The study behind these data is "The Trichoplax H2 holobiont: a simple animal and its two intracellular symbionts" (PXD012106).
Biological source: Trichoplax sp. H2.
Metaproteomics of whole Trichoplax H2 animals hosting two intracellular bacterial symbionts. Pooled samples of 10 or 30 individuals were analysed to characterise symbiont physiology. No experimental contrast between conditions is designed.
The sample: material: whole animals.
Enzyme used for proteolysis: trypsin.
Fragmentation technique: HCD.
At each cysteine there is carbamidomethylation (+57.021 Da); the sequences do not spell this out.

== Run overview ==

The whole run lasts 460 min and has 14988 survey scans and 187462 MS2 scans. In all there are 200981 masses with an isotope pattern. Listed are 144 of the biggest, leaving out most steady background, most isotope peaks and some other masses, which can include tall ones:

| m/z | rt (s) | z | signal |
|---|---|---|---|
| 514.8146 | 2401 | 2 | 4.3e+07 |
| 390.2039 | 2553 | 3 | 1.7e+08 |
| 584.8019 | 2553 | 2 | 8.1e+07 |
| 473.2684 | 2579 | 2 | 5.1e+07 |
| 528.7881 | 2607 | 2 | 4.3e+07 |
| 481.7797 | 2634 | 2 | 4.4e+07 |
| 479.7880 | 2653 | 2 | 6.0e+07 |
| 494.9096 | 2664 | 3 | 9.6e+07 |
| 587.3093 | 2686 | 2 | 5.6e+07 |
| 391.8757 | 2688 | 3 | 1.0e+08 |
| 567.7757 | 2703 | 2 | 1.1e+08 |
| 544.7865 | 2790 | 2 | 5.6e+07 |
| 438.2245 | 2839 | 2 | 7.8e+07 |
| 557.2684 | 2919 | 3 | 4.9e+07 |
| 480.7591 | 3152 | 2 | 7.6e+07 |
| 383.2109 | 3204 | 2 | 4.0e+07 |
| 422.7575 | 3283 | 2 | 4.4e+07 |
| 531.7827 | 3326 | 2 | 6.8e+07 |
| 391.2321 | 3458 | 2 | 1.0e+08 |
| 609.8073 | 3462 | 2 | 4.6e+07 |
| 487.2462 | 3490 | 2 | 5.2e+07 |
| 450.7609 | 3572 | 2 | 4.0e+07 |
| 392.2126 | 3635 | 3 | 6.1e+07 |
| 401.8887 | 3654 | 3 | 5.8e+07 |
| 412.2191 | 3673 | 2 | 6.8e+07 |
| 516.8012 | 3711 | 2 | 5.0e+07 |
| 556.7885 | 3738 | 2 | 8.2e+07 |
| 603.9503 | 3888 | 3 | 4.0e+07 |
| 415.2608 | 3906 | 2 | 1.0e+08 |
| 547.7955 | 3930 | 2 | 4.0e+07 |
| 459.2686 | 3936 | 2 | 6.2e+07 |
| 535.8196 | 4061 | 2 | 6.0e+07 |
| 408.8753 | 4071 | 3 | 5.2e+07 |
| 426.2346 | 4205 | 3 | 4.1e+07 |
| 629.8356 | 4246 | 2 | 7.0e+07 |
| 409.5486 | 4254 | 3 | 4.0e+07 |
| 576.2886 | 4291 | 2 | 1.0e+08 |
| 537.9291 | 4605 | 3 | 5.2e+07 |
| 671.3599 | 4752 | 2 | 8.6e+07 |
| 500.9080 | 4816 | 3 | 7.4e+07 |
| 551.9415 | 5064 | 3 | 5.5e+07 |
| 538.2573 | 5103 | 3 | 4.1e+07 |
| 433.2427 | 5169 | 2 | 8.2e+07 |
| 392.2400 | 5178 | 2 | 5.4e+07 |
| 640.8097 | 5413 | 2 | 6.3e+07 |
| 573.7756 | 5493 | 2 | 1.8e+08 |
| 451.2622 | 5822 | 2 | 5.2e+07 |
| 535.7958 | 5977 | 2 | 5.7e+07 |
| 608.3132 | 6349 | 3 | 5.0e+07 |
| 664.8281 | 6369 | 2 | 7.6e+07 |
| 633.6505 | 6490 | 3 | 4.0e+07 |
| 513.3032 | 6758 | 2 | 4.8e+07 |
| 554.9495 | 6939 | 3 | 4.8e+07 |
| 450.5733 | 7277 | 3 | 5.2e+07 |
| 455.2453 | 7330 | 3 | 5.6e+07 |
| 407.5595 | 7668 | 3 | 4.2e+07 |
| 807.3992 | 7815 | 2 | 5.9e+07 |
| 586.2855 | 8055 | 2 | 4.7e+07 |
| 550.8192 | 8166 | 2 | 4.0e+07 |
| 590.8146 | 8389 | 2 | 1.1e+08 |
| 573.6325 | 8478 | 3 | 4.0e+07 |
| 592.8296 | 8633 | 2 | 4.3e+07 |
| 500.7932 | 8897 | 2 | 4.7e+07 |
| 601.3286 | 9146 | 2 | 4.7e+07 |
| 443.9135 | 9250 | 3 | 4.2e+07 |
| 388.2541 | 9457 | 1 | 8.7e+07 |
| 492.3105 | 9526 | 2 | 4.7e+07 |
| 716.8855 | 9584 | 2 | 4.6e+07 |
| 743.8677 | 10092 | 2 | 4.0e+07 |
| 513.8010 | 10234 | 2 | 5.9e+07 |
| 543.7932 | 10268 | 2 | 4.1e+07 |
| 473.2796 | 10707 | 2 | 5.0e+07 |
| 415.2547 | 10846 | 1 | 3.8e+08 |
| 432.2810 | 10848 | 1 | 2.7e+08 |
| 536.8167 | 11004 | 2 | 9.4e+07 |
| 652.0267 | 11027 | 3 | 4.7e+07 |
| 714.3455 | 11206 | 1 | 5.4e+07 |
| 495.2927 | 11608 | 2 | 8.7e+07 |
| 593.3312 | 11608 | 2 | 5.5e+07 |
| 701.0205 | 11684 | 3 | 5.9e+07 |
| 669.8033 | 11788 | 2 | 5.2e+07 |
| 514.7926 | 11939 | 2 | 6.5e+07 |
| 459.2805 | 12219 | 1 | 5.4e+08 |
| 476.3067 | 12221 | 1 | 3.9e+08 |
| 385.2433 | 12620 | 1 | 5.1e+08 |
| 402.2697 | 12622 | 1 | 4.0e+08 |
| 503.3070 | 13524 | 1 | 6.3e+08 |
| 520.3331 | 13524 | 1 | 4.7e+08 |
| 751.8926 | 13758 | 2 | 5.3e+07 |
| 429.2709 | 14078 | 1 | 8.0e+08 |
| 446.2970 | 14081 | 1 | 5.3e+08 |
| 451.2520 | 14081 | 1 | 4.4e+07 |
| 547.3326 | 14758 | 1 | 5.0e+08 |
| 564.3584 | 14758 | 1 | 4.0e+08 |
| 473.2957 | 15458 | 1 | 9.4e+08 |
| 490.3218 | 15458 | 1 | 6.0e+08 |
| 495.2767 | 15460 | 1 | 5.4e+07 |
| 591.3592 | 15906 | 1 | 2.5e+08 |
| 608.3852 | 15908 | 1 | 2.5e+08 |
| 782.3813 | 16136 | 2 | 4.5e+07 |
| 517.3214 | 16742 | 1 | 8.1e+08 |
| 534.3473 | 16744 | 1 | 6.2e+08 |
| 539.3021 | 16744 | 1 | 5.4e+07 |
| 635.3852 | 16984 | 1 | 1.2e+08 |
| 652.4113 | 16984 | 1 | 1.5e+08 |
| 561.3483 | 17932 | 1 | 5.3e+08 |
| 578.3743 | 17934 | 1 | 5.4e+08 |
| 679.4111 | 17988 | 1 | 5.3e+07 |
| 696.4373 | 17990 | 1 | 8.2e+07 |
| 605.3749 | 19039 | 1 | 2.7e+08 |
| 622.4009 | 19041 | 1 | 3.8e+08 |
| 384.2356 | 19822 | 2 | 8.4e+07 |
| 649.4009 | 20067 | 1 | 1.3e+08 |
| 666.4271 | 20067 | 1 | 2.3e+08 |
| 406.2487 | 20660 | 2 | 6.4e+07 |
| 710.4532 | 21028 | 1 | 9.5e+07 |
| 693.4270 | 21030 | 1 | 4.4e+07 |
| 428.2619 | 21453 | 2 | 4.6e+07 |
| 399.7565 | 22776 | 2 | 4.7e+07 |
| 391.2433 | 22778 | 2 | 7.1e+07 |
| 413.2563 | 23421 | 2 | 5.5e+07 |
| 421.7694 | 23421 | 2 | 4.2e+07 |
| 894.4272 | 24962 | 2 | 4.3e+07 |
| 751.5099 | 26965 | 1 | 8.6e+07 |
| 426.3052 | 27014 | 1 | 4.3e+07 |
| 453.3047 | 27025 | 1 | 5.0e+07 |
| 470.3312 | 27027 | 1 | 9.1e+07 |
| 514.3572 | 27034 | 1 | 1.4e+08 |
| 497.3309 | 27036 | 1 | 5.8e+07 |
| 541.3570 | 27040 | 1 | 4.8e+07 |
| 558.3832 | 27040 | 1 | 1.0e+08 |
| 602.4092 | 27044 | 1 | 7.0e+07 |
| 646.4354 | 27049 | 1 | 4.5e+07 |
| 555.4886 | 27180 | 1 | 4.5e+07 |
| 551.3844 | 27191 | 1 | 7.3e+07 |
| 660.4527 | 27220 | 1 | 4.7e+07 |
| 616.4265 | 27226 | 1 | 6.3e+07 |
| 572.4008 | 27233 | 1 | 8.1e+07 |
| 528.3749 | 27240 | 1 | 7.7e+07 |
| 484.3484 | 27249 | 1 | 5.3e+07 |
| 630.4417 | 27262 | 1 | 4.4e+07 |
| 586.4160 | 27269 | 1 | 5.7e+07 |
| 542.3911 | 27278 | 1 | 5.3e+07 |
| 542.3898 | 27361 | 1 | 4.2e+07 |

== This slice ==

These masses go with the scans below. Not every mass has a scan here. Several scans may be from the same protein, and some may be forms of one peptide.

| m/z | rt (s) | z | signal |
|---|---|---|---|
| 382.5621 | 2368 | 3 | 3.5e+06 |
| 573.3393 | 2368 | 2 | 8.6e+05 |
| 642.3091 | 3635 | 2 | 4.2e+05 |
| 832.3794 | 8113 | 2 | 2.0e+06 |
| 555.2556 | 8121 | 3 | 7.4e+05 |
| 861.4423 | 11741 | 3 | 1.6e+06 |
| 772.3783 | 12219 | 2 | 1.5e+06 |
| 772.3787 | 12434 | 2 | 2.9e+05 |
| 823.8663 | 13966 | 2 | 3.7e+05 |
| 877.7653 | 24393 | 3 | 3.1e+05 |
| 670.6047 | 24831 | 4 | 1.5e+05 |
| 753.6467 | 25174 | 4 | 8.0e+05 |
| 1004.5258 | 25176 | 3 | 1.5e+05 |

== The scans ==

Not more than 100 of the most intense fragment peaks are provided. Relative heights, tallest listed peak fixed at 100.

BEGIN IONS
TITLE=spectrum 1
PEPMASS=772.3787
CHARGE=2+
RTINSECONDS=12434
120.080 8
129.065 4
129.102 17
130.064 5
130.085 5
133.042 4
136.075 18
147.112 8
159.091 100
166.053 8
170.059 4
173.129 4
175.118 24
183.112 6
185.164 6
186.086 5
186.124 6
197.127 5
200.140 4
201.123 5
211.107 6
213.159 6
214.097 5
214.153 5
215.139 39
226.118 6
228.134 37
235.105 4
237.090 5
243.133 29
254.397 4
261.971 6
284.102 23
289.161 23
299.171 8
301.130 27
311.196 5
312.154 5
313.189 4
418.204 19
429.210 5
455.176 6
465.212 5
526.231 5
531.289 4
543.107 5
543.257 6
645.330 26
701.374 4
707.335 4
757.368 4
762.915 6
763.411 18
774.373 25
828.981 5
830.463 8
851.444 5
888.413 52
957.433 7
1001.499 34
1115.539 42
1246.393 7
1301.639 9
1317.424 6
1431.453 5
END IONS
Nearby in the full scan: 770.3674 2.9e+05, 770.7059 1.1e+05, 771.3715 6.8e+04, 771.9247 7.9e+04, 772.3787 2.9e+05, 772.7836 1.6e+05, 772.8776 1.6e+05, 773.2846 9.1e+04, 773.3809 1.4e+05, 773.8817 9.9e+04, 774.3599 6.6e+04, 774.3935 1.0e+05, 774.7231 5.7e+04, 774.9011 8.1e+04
Marked peaks: immonium W 159.091; y1 175.118; internal-NL-CO 200.140; a2 215.139; internal-NL 228.134; b2 243.133; y2 289.161; internal-WN 301.130; y3 418.204; b3 429.210; b4-NH3 526.231; y4 531.289; b4 543.257; y5 645.330; y6 774.373; y7 888.413; y8 1001.499; y9 1115.539
First choice: LEWNLNENLENR
P(correct): 99%
Source protein: Choline/carnitine acyltransferase domain-containing protein (TRIADDRAFT_21352, B3RPE6, Trichoplax adhaerens)

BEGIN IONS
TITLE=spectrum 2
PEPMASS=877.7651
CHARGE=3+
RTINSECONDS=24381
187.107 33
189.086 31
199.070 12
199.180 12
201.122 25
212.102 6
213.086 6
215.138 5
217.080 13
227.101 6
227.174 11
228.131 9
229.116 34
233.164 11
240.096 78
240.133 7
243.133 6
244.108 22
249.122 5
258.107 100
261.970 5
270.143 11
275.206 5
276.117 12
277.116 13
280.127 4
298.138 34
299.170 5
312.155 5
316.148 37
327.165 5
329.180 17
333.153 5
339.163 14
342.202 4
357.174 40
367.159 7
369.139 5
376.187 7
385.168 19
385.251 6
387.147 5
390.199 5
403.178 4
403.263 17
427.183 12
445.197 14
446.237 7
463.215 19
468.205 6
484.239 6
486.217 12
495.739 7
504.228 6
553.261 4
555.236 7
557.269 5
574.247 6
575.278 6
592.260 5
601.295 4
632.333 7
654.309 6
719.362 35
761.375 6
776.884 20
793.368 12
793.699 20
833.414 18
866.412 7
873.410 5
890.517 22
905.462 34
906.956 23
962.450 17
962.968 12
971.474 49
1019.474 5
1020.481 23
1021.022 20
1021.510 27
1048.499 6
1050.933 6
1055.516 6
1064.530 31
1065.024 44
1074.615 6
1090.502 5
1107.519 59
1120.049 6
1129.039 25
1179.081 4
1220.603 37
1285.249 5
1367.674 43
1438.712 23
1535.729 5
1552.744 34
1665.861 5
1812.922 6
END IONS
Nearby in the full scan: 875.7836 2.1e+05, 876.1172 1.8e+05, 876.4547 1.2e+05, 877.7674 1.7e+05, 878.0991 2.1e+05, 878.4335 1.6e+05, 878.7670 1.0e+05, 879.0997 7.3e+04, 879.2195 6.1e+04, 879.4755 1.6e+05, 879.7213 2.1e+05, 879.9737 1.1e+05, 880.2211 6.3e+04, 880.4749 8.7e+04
Marked peaks: internal-SV 187.107; b2 189.086; internal-ES-H2O 199.070; internal-LS 201.122; internal-ES 217.080; internal-IN 228.131; internal-VE 229.116; internal-EF-CO 249.122; b3-H2O 258.107; y2 275.206; b3 276.117; internal-EF 277.116; internal-SVE-H2O 298.138; internal-INA 299.170; internal-SVE 316.148; internal-NAF 333.153; b4-H2O 357.174; internal-VEF 376.187; y3-H2O 385.251; internal-EFI 390.199; internal-SVES 403.178; y3 403.263; internal-FINA 446.237; internal-SVEF 463.215; b5-H2O 486.217; b5 504.228; y5 632.333; y6 719.362; y14²⁺ 776.884; y15²⁺ 833.414; y8 905.462; y16²⁺ 906.956; y17-NH3²⁺ 962.968; y17²⁺ 971.474; y9 1020.481; y18²⁺ 1021.022; y19-H2O²⁺ 1055.516; y19²⁺ 1064.530; y19²⁺ isotope 1065.024; y10-NH3 1090.502; y10 1107.519; y20-H2O²⁺ 1120.049; y20²⁺ 1129.039; y11 1220.603; y12 1367.674; y13 1438.712; y14-NH3 1535.729; y14 1552.744; y15 1665.861; y16 1812.922
First choice: STSVESVEFINAFLSDSVSNDQKK
P(correct): 99%
Source protein: Choline/carnitine acyltransferase domain-containing protein (TRIADDRAFT_21352, B3RPE6, Trichoplax adhaerens)

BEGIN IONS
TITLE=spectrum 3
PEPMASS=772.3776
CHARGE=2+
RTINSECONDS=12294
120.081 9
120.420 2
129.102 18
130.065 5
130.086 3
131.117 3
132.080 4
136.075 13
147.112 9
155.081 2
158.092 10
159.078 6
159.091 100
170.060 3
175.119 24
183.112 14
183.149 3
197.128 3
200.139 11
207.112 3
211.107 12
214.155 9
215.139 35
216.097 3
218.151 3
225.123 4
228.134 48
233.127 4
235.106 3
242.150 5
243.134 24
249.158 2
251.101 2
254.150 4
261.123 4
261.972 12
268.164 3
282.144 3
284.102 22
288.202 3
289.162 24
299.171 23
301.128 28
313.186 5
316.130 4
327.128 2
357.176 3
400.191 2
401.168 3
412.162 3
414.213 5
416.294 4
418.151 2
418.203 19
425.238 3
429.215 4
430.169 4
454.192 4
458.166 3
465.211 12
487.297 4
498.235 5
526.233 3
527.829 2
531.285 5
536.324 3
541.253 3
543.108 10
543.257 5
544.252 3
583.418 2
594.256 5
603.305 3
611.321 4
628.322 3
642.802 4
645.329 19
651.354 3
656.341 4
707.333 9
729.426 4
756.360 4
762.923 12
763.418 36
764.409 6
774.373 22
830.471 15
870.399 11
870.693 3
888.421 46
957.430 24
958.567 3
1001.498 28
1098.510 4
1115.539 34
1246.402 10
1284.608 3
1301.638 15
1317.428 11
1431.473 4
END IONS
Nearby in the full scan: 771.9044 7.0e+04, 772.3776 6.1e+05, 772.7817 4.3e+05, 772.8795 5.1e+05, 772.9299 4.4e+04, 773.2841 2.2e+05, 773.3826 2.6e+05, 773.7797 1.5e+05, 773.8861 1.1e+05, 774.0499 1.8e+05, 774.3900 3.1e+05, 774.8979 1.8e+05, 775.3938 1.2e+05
Same precursor as scan 1, but 2 min earlier. Shared peaks include that scan's y2, y3, y4, y5, y6, y7, y8 and y9.
Marked peaks: y1-NH3 158.092; immonium W 159.091; y1 175.119; internal-NL-CO 200.139; a2 215.139; b2-H2O 225.123; internal-NL 228.134; b2 243.134; y2 289.162; internal-WN 301.128; internal-EW 316.130; internal-LNE 357.176; y3-H2O 400.191; internal-EWN-H2O 412.162; internal-WNL 414.213; y3 418.203; b3 429.215; internal-EWN 430.169; b4-NH3 526.233; y4 531.285; b4 543.257; y10-NH3²⁺ 642.802; y5 645.329; b5 656.341; y11-NH3²⁺ 707.333; y6-H2O 756.360; y6 774.373; y7-H2O 870.399; y7 888.421; y8 1001.498; y9-NH3 1098.510; y9 1115.539; y10-NH3 1284.608; y10 1301.638
First choice: LEWNLNENLENR
P(correct): 99%
Source protein: Choline/carnitine acyltransferase domain-containing protein (TRIADDRAFT_21352, B3RPE6, Trichoplax adhaerens)

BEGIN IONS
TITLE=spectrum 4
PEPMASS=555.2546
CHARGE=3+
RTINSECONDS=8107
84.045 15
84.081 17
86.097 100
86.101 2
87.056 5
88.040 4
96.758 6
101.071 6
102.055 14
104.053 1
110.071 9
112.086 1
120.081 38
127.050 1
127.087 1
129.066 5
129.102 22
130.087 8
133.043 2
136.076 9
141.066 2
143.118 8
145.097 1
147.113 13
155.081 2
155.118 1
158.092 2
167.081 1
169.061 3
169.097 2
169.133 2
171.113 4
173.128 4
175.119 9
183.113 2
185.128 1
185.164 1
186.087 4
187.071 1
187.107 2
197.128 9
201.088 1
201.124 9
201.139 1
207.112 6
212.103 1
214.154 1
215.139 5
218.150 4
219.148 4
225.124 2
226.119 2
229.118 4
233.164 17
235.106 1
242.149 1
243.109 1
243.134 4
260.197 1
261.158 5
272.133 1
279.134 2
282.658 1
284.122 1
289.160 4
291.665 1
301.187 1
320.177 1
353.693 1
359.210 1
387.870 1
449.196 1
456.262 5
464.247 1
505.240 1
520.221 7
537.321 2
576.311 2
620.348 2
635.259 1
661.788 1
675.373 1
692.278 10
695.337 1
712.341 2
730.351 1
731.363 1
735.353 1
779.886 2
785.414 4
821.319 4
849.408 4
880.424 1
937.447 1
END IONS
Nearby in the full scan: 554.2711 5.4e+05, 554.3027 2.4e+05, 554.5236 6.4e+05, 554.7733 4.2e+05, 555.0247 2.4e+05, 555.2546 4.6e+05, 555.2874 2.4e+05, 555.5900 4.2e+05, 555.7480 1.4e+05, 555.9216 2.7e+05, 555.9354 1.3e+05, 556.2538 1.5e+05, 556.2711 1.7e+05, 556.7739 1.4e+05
Marked peaks: immonium E-H2O 84.045; immonium L/I 86.097; immonium N 87.056; immonium D 88.040; a1 101.071; immonium E 102.055; immonium R-NH3 112.086; immonium C(cam) 133.043; y1-NH3 158.092; y1 175.119; a2 214.154; b2-NH3 225.124; b2 242.149; y2-NH3 272.133; y2 289.160; y3 449.196; y4 520.221; y5 635.259; y6 692.278; b7-H2O 712.341; b7 730.351; y7 821.319
First choice: QLLTGCGIEGDACNR
P(correct): 99%
Source protein: Choline/carnitine acyltransferase domain-containing protein (TRIADDRAFT_21352, B3RPE6, Trichoplax adhaerens)

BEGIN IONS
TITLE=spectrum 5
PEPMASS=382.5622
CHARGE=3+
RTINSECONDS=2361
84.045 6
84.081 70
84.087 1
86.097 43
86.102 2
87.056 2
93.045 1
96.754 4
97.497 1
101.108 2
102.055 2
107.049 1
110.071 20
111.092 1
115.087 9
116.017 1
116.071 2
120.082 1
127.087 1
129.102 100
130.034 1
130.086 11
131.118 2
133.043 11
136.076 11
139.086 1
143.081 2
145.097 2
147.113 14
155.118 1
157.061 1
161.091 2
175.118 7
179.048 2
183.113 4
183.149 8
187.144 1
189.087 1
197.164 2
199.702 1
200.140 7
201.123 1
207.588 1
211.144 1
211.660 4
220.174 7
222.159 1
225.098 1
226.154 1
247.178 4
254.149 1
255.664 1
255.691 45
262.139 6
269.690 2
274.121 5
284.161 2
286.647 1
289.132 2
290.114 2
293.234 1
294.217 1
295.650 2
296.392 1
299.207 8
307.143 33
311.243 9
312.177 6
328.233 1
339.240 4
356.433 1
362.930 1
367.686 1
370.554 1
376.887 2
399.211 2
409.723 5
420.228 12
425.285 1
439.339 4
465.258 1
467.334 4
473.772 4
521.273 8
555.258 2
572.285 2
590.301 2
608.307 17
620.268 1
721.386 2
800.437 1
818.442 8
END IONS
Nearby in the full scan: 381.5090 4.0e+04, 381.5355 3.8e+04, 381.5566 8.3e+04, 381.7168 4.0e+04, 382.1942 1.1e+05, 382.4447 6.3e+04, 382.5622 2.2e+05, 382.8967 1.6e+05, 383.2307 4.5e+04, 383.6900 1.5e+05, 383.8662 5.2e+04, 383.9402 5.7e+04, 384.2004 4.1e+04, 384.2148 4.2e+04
Marked peaks: immonium K-NH3 84.081; immonium L/I 86.097; immonium K 101.108; y1-H2O 129.102; y1-NH3 130.086; immonium C(cam) 133.043; y1 147.113; b2-NH3 183.113; b2 200.140; b5²⁺ 269.690; y2-H2O 289.132; y2-NH3 290.114; y5-H2O²⁺ 295.650; y2 307.143; b3 328.233; internal-KPI 339.240; p-NH3³⁺ 376.887; y7²⁺ 409.723; y3 420.228; b4 425.285; y8-NH3²⁺ 465.258; internal-KKPI 467.334; y8²⁺ 473.772; y4 521.273; y5-H2O 590.301; y5 608.307; y6 721.386; y7-H2O 800.437; y7 818.442
First choice: AKKPISTICK
P(correct): 99%
Source protein: Choline/carnitine acyltransferase domain-containing protein (TRIADDRAFT_21352, B3RPE6, Trichoplax adhaerens)

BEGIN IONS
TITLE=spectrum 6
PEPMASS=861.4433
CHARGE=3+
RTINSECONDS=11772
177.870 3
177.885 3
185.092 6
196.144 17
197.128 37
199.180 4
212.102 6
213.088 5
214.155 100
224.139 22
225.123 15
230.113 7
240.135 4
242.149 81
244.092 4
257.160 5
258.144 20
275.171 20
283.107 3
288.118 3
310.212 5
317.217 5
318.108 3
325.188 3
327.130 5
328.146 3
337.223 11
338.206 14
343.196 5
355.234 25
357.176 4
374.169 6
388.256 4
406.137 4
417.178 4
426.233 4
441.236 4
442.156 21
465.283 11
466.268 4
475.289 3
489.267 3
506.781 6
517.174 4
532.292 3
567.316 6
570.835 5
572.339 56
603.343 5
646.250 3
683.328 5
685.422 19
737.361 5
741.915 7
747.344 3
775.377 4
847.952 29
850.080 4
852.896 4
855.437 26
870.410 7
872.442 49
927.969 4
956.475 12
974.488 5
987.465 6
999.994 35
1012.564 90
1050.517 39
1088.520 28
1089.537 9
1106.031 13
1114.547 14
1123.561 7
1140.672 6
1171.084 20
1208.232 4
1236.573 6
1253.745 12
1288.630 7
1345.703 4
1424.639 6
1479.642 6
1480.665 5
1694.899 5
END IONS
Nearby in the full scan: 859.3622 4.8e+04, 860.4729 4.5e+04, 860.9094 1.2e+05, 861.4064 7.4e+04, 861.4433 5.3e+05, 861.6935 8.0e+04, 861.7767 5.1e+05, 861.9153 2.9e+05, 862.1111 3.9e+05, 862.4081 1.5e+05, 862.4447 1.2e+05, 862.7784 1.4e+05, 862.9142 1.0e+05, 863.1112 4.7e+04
Marked peaks: internal-PS 185.092; internal-QT-H2O 212.102; internal-PD 213.088; a2 214.155; b2-H2O 224.139; b2-NH3 225.123; internal-QT 230.113; b2 242.149; y2-H2O 257.160; y2-NH3 258.144; y2 275.171; internal-IQT-H2O 325.188; internal-PDN 327.130; b3-H2O 337.223; b3-NH3 338.206; internal-IQT 343.196; b3 355.234; internal-QTSG 374.169; y3 388.256; internal-TSGC 406.137; internal-PSIQ 426.233; internal-PTEL 441.236; internal-PDND 442.156; b4-H2O 465.283; b4-NH3 466.268; y4 475.289; y9²⁺ 506.781; b5-NH3 567.316; y10²⁺ 570.835; y5 572.339; y6 685.422; y13²⁺ 741.915; y15²⁺ 847.952; p-H2O³⁺ 855.437; b8-H2O 870.410; y16²⁺ 927.969; y17²⁺ 956.475; y18²⁺ 999.994; y9 1012.564; y19²⁺ 1050.517; b20-NH3²⁺ 1089.537; y20-NH3²⁺ 1106.031; y20²⁺ 1114.547; y10 1140.672; y21²⁺ 1171.084; y11 1253.745; b13-H2O 1424.639; y15 1694.899
First choice: QIIQTSGCPDNDLKPTELPSIQK
P(correct): 99%
Source protein: Choline/carnitine acyltransferase domain-containing protein (TRIADDRAFT_21352, B3RPE6, Trichoplax adhaerens)

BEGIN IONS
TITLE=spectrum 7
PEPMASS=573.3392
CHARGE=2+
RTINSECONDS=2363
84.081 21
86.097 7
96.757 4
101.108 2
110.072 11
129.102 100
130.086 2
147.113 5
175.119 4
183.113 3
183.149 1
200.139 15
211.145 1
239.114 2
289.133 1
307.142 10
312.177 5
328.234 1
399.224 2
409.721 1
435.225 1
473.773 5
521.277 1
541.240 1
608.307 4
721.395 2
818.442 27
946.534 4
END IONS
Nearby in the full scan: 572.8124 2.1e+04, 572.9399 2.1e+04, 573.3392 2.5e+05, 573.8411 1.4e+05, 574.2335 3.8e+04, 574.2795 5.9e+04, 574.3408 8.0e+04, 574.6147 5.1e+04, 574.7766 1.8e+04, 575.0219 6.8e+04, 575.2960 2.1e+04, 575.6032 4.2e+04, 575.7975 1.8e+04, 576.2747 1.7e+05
The same neutral mass as scan 5, in a different charge state and at about the same time. The peaks in common include that scan's y1, y2, y4, y5, y6, y7, y7²⁺ and y8²⁺.
Marked peaks: immonium K-NH3 84.081; immonium L/I 86.097; immonium K 101.108; y1-H2O 129.102; y1-NH3 130.086; y1 147.113; b2-NH3 183.113; b2 200.139; y2-H2O 289.133; y2 307.142; b3 328.234; internal-PIST 399.224; y7²⁺ 409.721; y8²⁺ 473.773; y4 521.277; y5 608.307; y6 721.395; y7 818.442; y8 946.534
First choice: AKKPISTICK
P(correct): 99%
Source protein: Choline/carnitine acyltransferase domain-containing protein (TRIADDRAFT_21352, B3RPE6, Trichoplax adhaerens)

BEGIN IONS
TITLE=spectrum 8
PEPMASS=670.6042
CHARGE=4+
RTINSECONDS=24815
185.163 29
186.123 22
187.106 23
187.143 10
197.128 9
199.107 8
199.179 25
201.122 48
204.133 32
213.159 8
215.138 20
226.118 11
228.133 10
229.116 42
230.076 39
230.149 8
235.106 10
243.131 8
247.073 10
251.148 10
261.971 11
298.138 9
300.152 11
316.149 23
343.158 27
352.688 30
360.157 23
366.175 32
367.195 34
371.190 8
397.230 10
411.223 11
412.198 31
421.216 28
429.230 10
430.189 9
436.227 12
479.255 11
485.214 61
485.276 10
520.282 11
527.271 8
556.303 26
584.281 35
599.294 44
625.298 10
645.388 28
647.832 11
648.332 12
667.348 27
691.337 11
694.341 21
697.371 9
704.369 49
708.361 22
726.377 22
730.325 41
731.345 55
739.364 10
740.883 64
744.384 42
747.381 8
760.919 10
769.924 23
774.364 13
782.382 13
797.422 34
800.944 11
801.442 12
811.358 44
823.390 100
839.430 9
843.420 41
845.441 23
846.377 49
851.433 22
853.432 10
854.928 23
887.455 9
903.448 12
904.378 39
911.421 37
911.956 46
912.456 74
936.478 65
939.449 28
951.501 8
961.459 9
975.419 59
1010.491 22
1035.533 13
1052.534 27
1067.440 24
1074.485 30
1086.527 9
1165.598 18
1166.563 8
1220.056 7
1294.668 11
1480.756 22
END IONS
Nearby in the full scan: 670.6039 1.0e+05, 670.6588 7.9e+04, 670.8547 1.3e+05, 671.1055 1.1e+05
Marked peaks: b2 186.123; y2-NH3 187.106; b4-NH3²⁺ 199.107; y2 204.133; internal-DIS-H2O 298.138; internal-VEA 300.152; internal-DIS 316.149; internal-IND 343.158; y3 367.195; internal-VEAA 371.190; internal-ISVE 429.230; internal-NDIS 430.189; b6 556.303; y10²⁺ 647.832; y10²⁺ isotope 648.332; y11²⁺ 697.371; b8-H2O 726.377; y12²⁺ 740.883; b8 744.384; y13²⁺ 797.422; y6 811.358; y14²⁺ 854.928; y15-NH3²⁺ 903.448; y15²⁺ 911.956; y15²⁺ isotope 912.456; y7 939.449; y8 1052.534; b11 1086.527; y10 1294.668; y12 1480.756
First choice: GKVEAASTINDISVEILKWEEYGK
P(correct): 99%
Source protein: Choline/carnitine acyltransferase domain-containing protein (TRIADDRAFT_21352, B3RPE6, Trichoplax adhaerens)

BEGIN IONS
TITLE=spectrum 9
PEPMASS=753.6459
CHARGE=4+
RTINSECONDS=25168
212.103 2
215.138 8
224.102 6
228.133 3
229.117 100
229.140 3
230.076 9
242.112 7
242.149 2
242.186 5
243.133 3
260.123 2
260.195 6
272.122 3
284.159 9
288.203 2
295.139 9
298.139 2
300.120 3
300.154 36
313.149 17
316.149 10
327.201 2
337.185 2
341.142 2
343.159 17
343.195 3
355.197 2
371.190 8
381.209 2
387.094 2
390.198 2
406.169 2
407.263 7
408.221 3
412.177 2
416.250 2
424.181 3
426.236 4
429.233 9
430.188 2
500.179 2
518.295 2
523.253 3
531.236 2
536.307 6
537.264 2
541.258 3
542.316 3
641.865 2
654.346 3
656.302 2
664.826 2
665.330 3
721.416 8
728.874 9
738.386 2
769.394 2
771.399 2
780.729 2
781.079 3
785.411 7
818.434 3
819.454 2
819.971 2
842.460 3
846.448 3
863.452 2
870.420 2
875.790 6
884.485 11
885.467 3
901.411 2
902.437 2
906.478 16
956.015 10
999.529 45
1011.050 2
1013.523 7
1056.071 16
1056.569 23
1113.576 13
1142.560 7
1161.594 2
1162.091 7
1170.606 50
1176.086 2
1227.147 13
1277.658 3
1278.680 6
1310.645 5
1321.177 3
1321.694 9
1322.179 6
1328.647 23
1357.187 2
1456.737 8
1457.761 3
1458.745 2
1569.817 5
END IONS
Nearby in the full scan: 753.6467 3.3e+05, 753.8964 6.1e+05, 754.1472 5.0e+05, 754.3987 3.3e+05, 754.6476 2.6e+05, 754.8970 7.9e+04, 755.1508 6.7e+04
Marked peaks: internal-TI 215.138; internal-IN 228.133; b2 229.117; internal-ND 230.076; internal-AST-H2O 242.112; y2-H2O 242.186; internal-EI 243.133; internal-AST 260.123; y2 260.195; internal-EAA 272.122; internal-DIS-H2O 298.139; b3 300.154; internal-DIS 316.149; internal-IND 343.159; a4 343.195; b4 371.190; internal-EFI 390.198; y3 407.263; internal-ISVE 429.233; internal-NDIS 430.188; y4-H2O 518.295; y4 536.307; b6-H2O 541.258; b7-H2O 654.346; y10²⁺ 664.826; y10²⁺ isotope 665.330; y6 721.416; y11²⁺ 728.874; y19³⁺ 780.729; y12²⁺ 785.411; y20³⁺ 818.434; b16²⁺ 842.460; y7 884.485; b9 901.411; y14²⁺ 906.478; y15²⁺ 956.015; y16²⁺ 999.529; y8 1013.523; y17²⁺ 1056.071; y17²⁺ isotope 1056.569; y18²⁺ 1113.576; y9 1142.560; y19-H2O²⁺ 1161.594; y19-NH3²⁺ 1162.091; y19²⁺ 1170.606; y20²⁺ 1227.147; y21²⁺ 1277.658; y10-H2O 1310.645; y22²⁺ 1321.177; y10 1328.647; y11 1456.737; y12 1569.817
First choice: VEAASTINDISVEILKWEEYGKEFIK
P(correct): 99%
Source protein: Choline/carnitine acyltransferase domain-containing protein (TRIADDRAFT_21352, B3RPE6, Trichoplax adhaerens)

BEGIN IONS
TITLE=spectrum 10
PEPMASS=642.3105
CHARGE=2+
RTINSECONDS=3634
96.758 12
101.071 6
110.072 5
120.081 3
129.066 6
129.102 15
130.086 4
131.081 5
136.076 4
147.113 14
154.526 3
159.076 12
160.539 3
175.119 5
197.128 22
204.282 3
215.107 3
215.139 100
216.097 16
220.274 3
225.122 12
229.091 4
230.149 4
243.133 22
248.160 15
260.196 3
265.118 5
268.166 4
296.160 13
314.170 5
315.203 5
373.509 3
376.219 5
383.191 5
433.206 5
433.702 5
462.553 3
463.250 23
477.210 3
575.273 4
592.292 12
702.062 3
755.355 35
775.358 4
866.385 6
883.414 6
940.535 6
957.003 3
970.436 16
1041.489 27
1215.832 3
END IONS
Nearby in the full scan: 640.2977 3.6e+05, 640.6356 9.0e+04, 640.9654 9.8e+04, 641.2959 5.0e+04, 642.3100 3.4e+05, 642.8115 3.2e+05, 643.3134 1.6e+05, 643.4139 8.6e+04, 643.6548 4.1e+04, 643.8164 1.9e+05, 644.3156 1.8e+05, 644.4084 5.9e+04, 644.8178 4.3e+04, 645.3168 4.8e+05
Marked peaks: immonium Q 101.071; internal-GA 129.066; y1-H2O 129.102; y1-NH3 130.086; internal-AS-CO 131.081; immonium Y 136.076; y1 147.113; internal-AS 159.076; a2 215.139; internal-SQ 216.097; b2-H2O 225.122; y2-H2O 230.149; b2 243.133; y2 248.160; b3-H2O 296.160; b3 314.170; y4 376.219; b4-H2O 383.191; y8-H2O²⁺ 433.206; y8-NH3²⁺ 433.702; y5 463.250; y9-NH3²⁺ 477.210; y6 592.292; y7 755.355; y8-NH3 866.385; y8 883.414; y10 1041.489
First choice: EIASQYESGATK
P(correct): 99%
Source protein: Choline/carnitine acyltransferase domain-containing protein (TRIADDRAFT_21352, B3RPE6, Trichoplax adhaerens)

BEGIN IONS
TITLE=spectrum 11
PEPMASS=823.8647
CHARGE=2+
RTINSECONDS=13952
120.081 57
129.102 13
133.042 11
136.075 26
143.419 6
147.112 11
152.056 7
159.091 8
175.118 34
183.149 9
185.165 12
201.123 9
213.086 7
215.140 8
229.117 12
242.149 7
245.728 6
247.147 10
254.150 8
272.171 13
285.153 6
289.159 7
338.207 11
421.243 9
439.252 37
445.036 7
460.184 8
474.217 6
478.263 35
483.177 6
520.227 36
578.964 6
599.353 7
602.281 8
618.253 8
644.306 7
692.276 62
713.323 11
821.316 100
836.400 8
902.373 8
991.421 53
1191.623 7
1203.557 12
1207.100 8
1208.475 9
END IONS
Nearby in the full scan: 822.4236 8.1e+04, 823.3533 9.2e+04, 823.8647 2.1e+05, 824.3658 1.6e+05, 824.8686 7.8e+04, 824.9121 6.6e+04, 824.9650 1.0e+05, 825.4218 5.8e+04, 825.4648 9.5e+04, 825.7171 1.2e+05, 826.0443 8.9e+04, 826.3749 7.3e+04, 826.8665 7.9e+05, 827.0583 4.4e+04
Relative to scan 4, this peptide measures about 17.03 Da lighter. Recurring here: that scan's y1, y2, y4, y6 and y7. Shifted by that mass: that scan's b7 to 713.323.
Marked peaks: immonium C(cam) 133.042; y1 175.118; internal-LT 215.140; y2 289.159; b3 338.207; b4-H2O 421.243; b4 439.252; internal-CGIE 460.184; b5-H2O 478.263; y4 520.227; y6 692.276; b7 713.323; y7 821.316; y9 991.421; y11 1208.475
First choice: [Gln->pyro-Glu]-QLLTGCGIEGDACNR
P(correct): 99%
Source protein: Choline/carnitine acyltransferase domain-containing protein (TRIADDRAFT_21352, B3RPE6, Trichoplax adhaerens)

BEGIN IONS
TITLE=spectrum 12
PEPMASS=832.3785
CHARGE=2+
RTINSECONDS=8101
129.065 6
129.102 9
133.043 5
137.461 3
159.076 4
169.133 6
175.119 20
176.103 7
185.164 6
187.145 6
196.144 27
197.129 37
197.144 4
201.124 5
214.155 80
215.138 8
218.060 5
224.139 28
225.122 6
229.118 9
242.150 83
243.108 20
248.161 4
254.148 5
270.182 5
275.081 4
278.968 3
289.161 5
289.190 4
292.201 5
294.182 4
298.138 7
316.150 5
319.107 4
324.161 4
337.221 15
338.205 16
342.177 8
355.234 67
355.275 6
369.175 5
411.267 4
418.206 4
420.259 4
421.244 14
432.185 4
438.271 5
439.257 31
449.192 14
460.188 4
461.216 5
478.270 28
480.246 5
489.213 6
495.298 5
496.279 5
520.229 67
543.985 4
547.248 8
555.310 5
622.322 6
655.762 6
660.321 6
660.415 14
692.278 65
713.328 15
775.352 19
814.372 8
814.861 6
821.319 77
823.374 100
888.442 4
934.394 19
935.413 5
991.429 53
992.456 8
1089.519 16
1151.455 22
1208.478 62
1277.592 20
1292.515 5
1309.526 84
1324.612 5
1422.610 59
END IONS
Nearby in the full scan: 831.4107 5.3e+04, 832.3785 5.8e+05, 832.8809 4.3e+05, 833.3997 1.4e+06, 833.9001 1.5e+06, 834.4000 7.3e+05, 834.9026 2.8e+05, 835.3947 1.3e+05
Same neutral mass as scan 4, in a different charge state and at about the same time. Shared peaks include that scan's b2, y1, y2, y3, y4, y6 and y7.
Marked peaks: immonium C(cam) 133.043; internal-TG 159.076; y1 175.119; internal-LT-CO 187.145; internal-LT-H2O 197.129; a2 214.155; internal-LT 215.138; internal-GC 218.060; b2-H2O 224.139; b2-NH3 225.122; b2 242.150; internal-CN 275.081; y2 289.161; internal-TGC 319.107; b3-H2O 337.221; b3-NH3 338.205; b3 355.234; b4-H2O 438.271; b4-NH3 439.257; y3 449.192; internal-CGIE 460.188; b5-NH3 496.279; y4 520.229; y6 692.278; b7-NH3 713.328; y7 821.319; p-H2O²⁺ 823.374; y9 991.429; y10 1151.455; y11 1208.478; y12 1309.526; y13 1422.610
First choice: QLLTGCGIEGDACNR
P(correct): 99%
Source protein: Choline/carnitine acyltransferase domain-containing protein (TRIADDRAFT_21352, B3RPE6, Trichoplax adhaerens)

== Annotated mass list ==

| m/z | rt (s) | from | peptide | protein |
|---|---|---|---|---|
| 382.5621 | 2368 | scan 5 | AKKPISTICK | Choline/carnitine acyltransferase domain-containing protein (B3RPE6) |
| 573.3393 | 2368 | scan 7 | AKKPISTICK | Choline/carnitine acyltransferase domain-containing protein (B3RPE6) |
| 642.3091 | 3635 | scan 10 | EIASQYESGATK | Choline/carnitine acyltransferase domain-containing protein (B3RPE6) |
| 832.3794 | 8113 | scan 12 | QLLTGCGIEGDACNR | Choline/carnitine acyltransferase domain-containing protein (B3RPE6) |
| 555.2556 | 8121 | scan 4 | QLLTGCGIEGDACNR | Choline/carnitine acyltransferase domain-containing protein (B3RPE6) |
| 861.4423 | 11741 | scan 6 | QIIQTSGCPDNDLKPTELPSIQK | Choline/carnitine acyltransferase domain-containing protein (B3RPE6) |
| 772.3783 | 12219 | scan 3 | LEWNLNENLENR | Choline/carnitine acyltransferase domain-containing protein (B3RPE6) |
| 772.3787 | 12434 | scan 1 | LEWNLNENLENR | Choline/carnitine acyltransferase domain-containing protein (B3RPE6) |
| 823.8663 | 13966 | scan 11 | [Gln->pyro-Glu]-QLLTGCGIEGDACNR | Choline/carnitine acyltransferase domain-containing protein (B3RPE6) |
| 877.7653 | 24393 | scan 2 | STSVESVEFINAFLSDSVSNDQKK | Choline/carnitine acyltransferase domain-containing protein (B3RPE6) |
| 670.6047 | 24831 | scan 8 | GKVEAASTINDISVEILKWEEYGK | Choline/carnitine acyltransferase domain-containing protein (B3RPE6) |
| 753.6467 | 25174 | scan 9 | VEAASTINDISVEILKWEEYGKEFIK | Choline/carnitine acyltransferase domain-containing protein (B3RPE6) |
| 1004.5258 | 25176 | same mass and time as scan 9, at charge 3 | VEAASTINDISVEILKWEEYGKEFIK | Choline/carnitine acyltransferase domain-containing protein (B3RPE6) |

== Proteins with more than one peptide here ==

- Scans 1, 2, 3, 4, 5, 6, 7, 8, 9, 10, 11 and 12: 8 peptides of Choline/carnitine acyltransferase domain-containing protein (TRIADDRAFT_21352, B3RPE6, Trichoplax adhaerens). These scans cover residues 280-304, 340-374, 378-405, 429-440 and 452-475 of its 603 residues.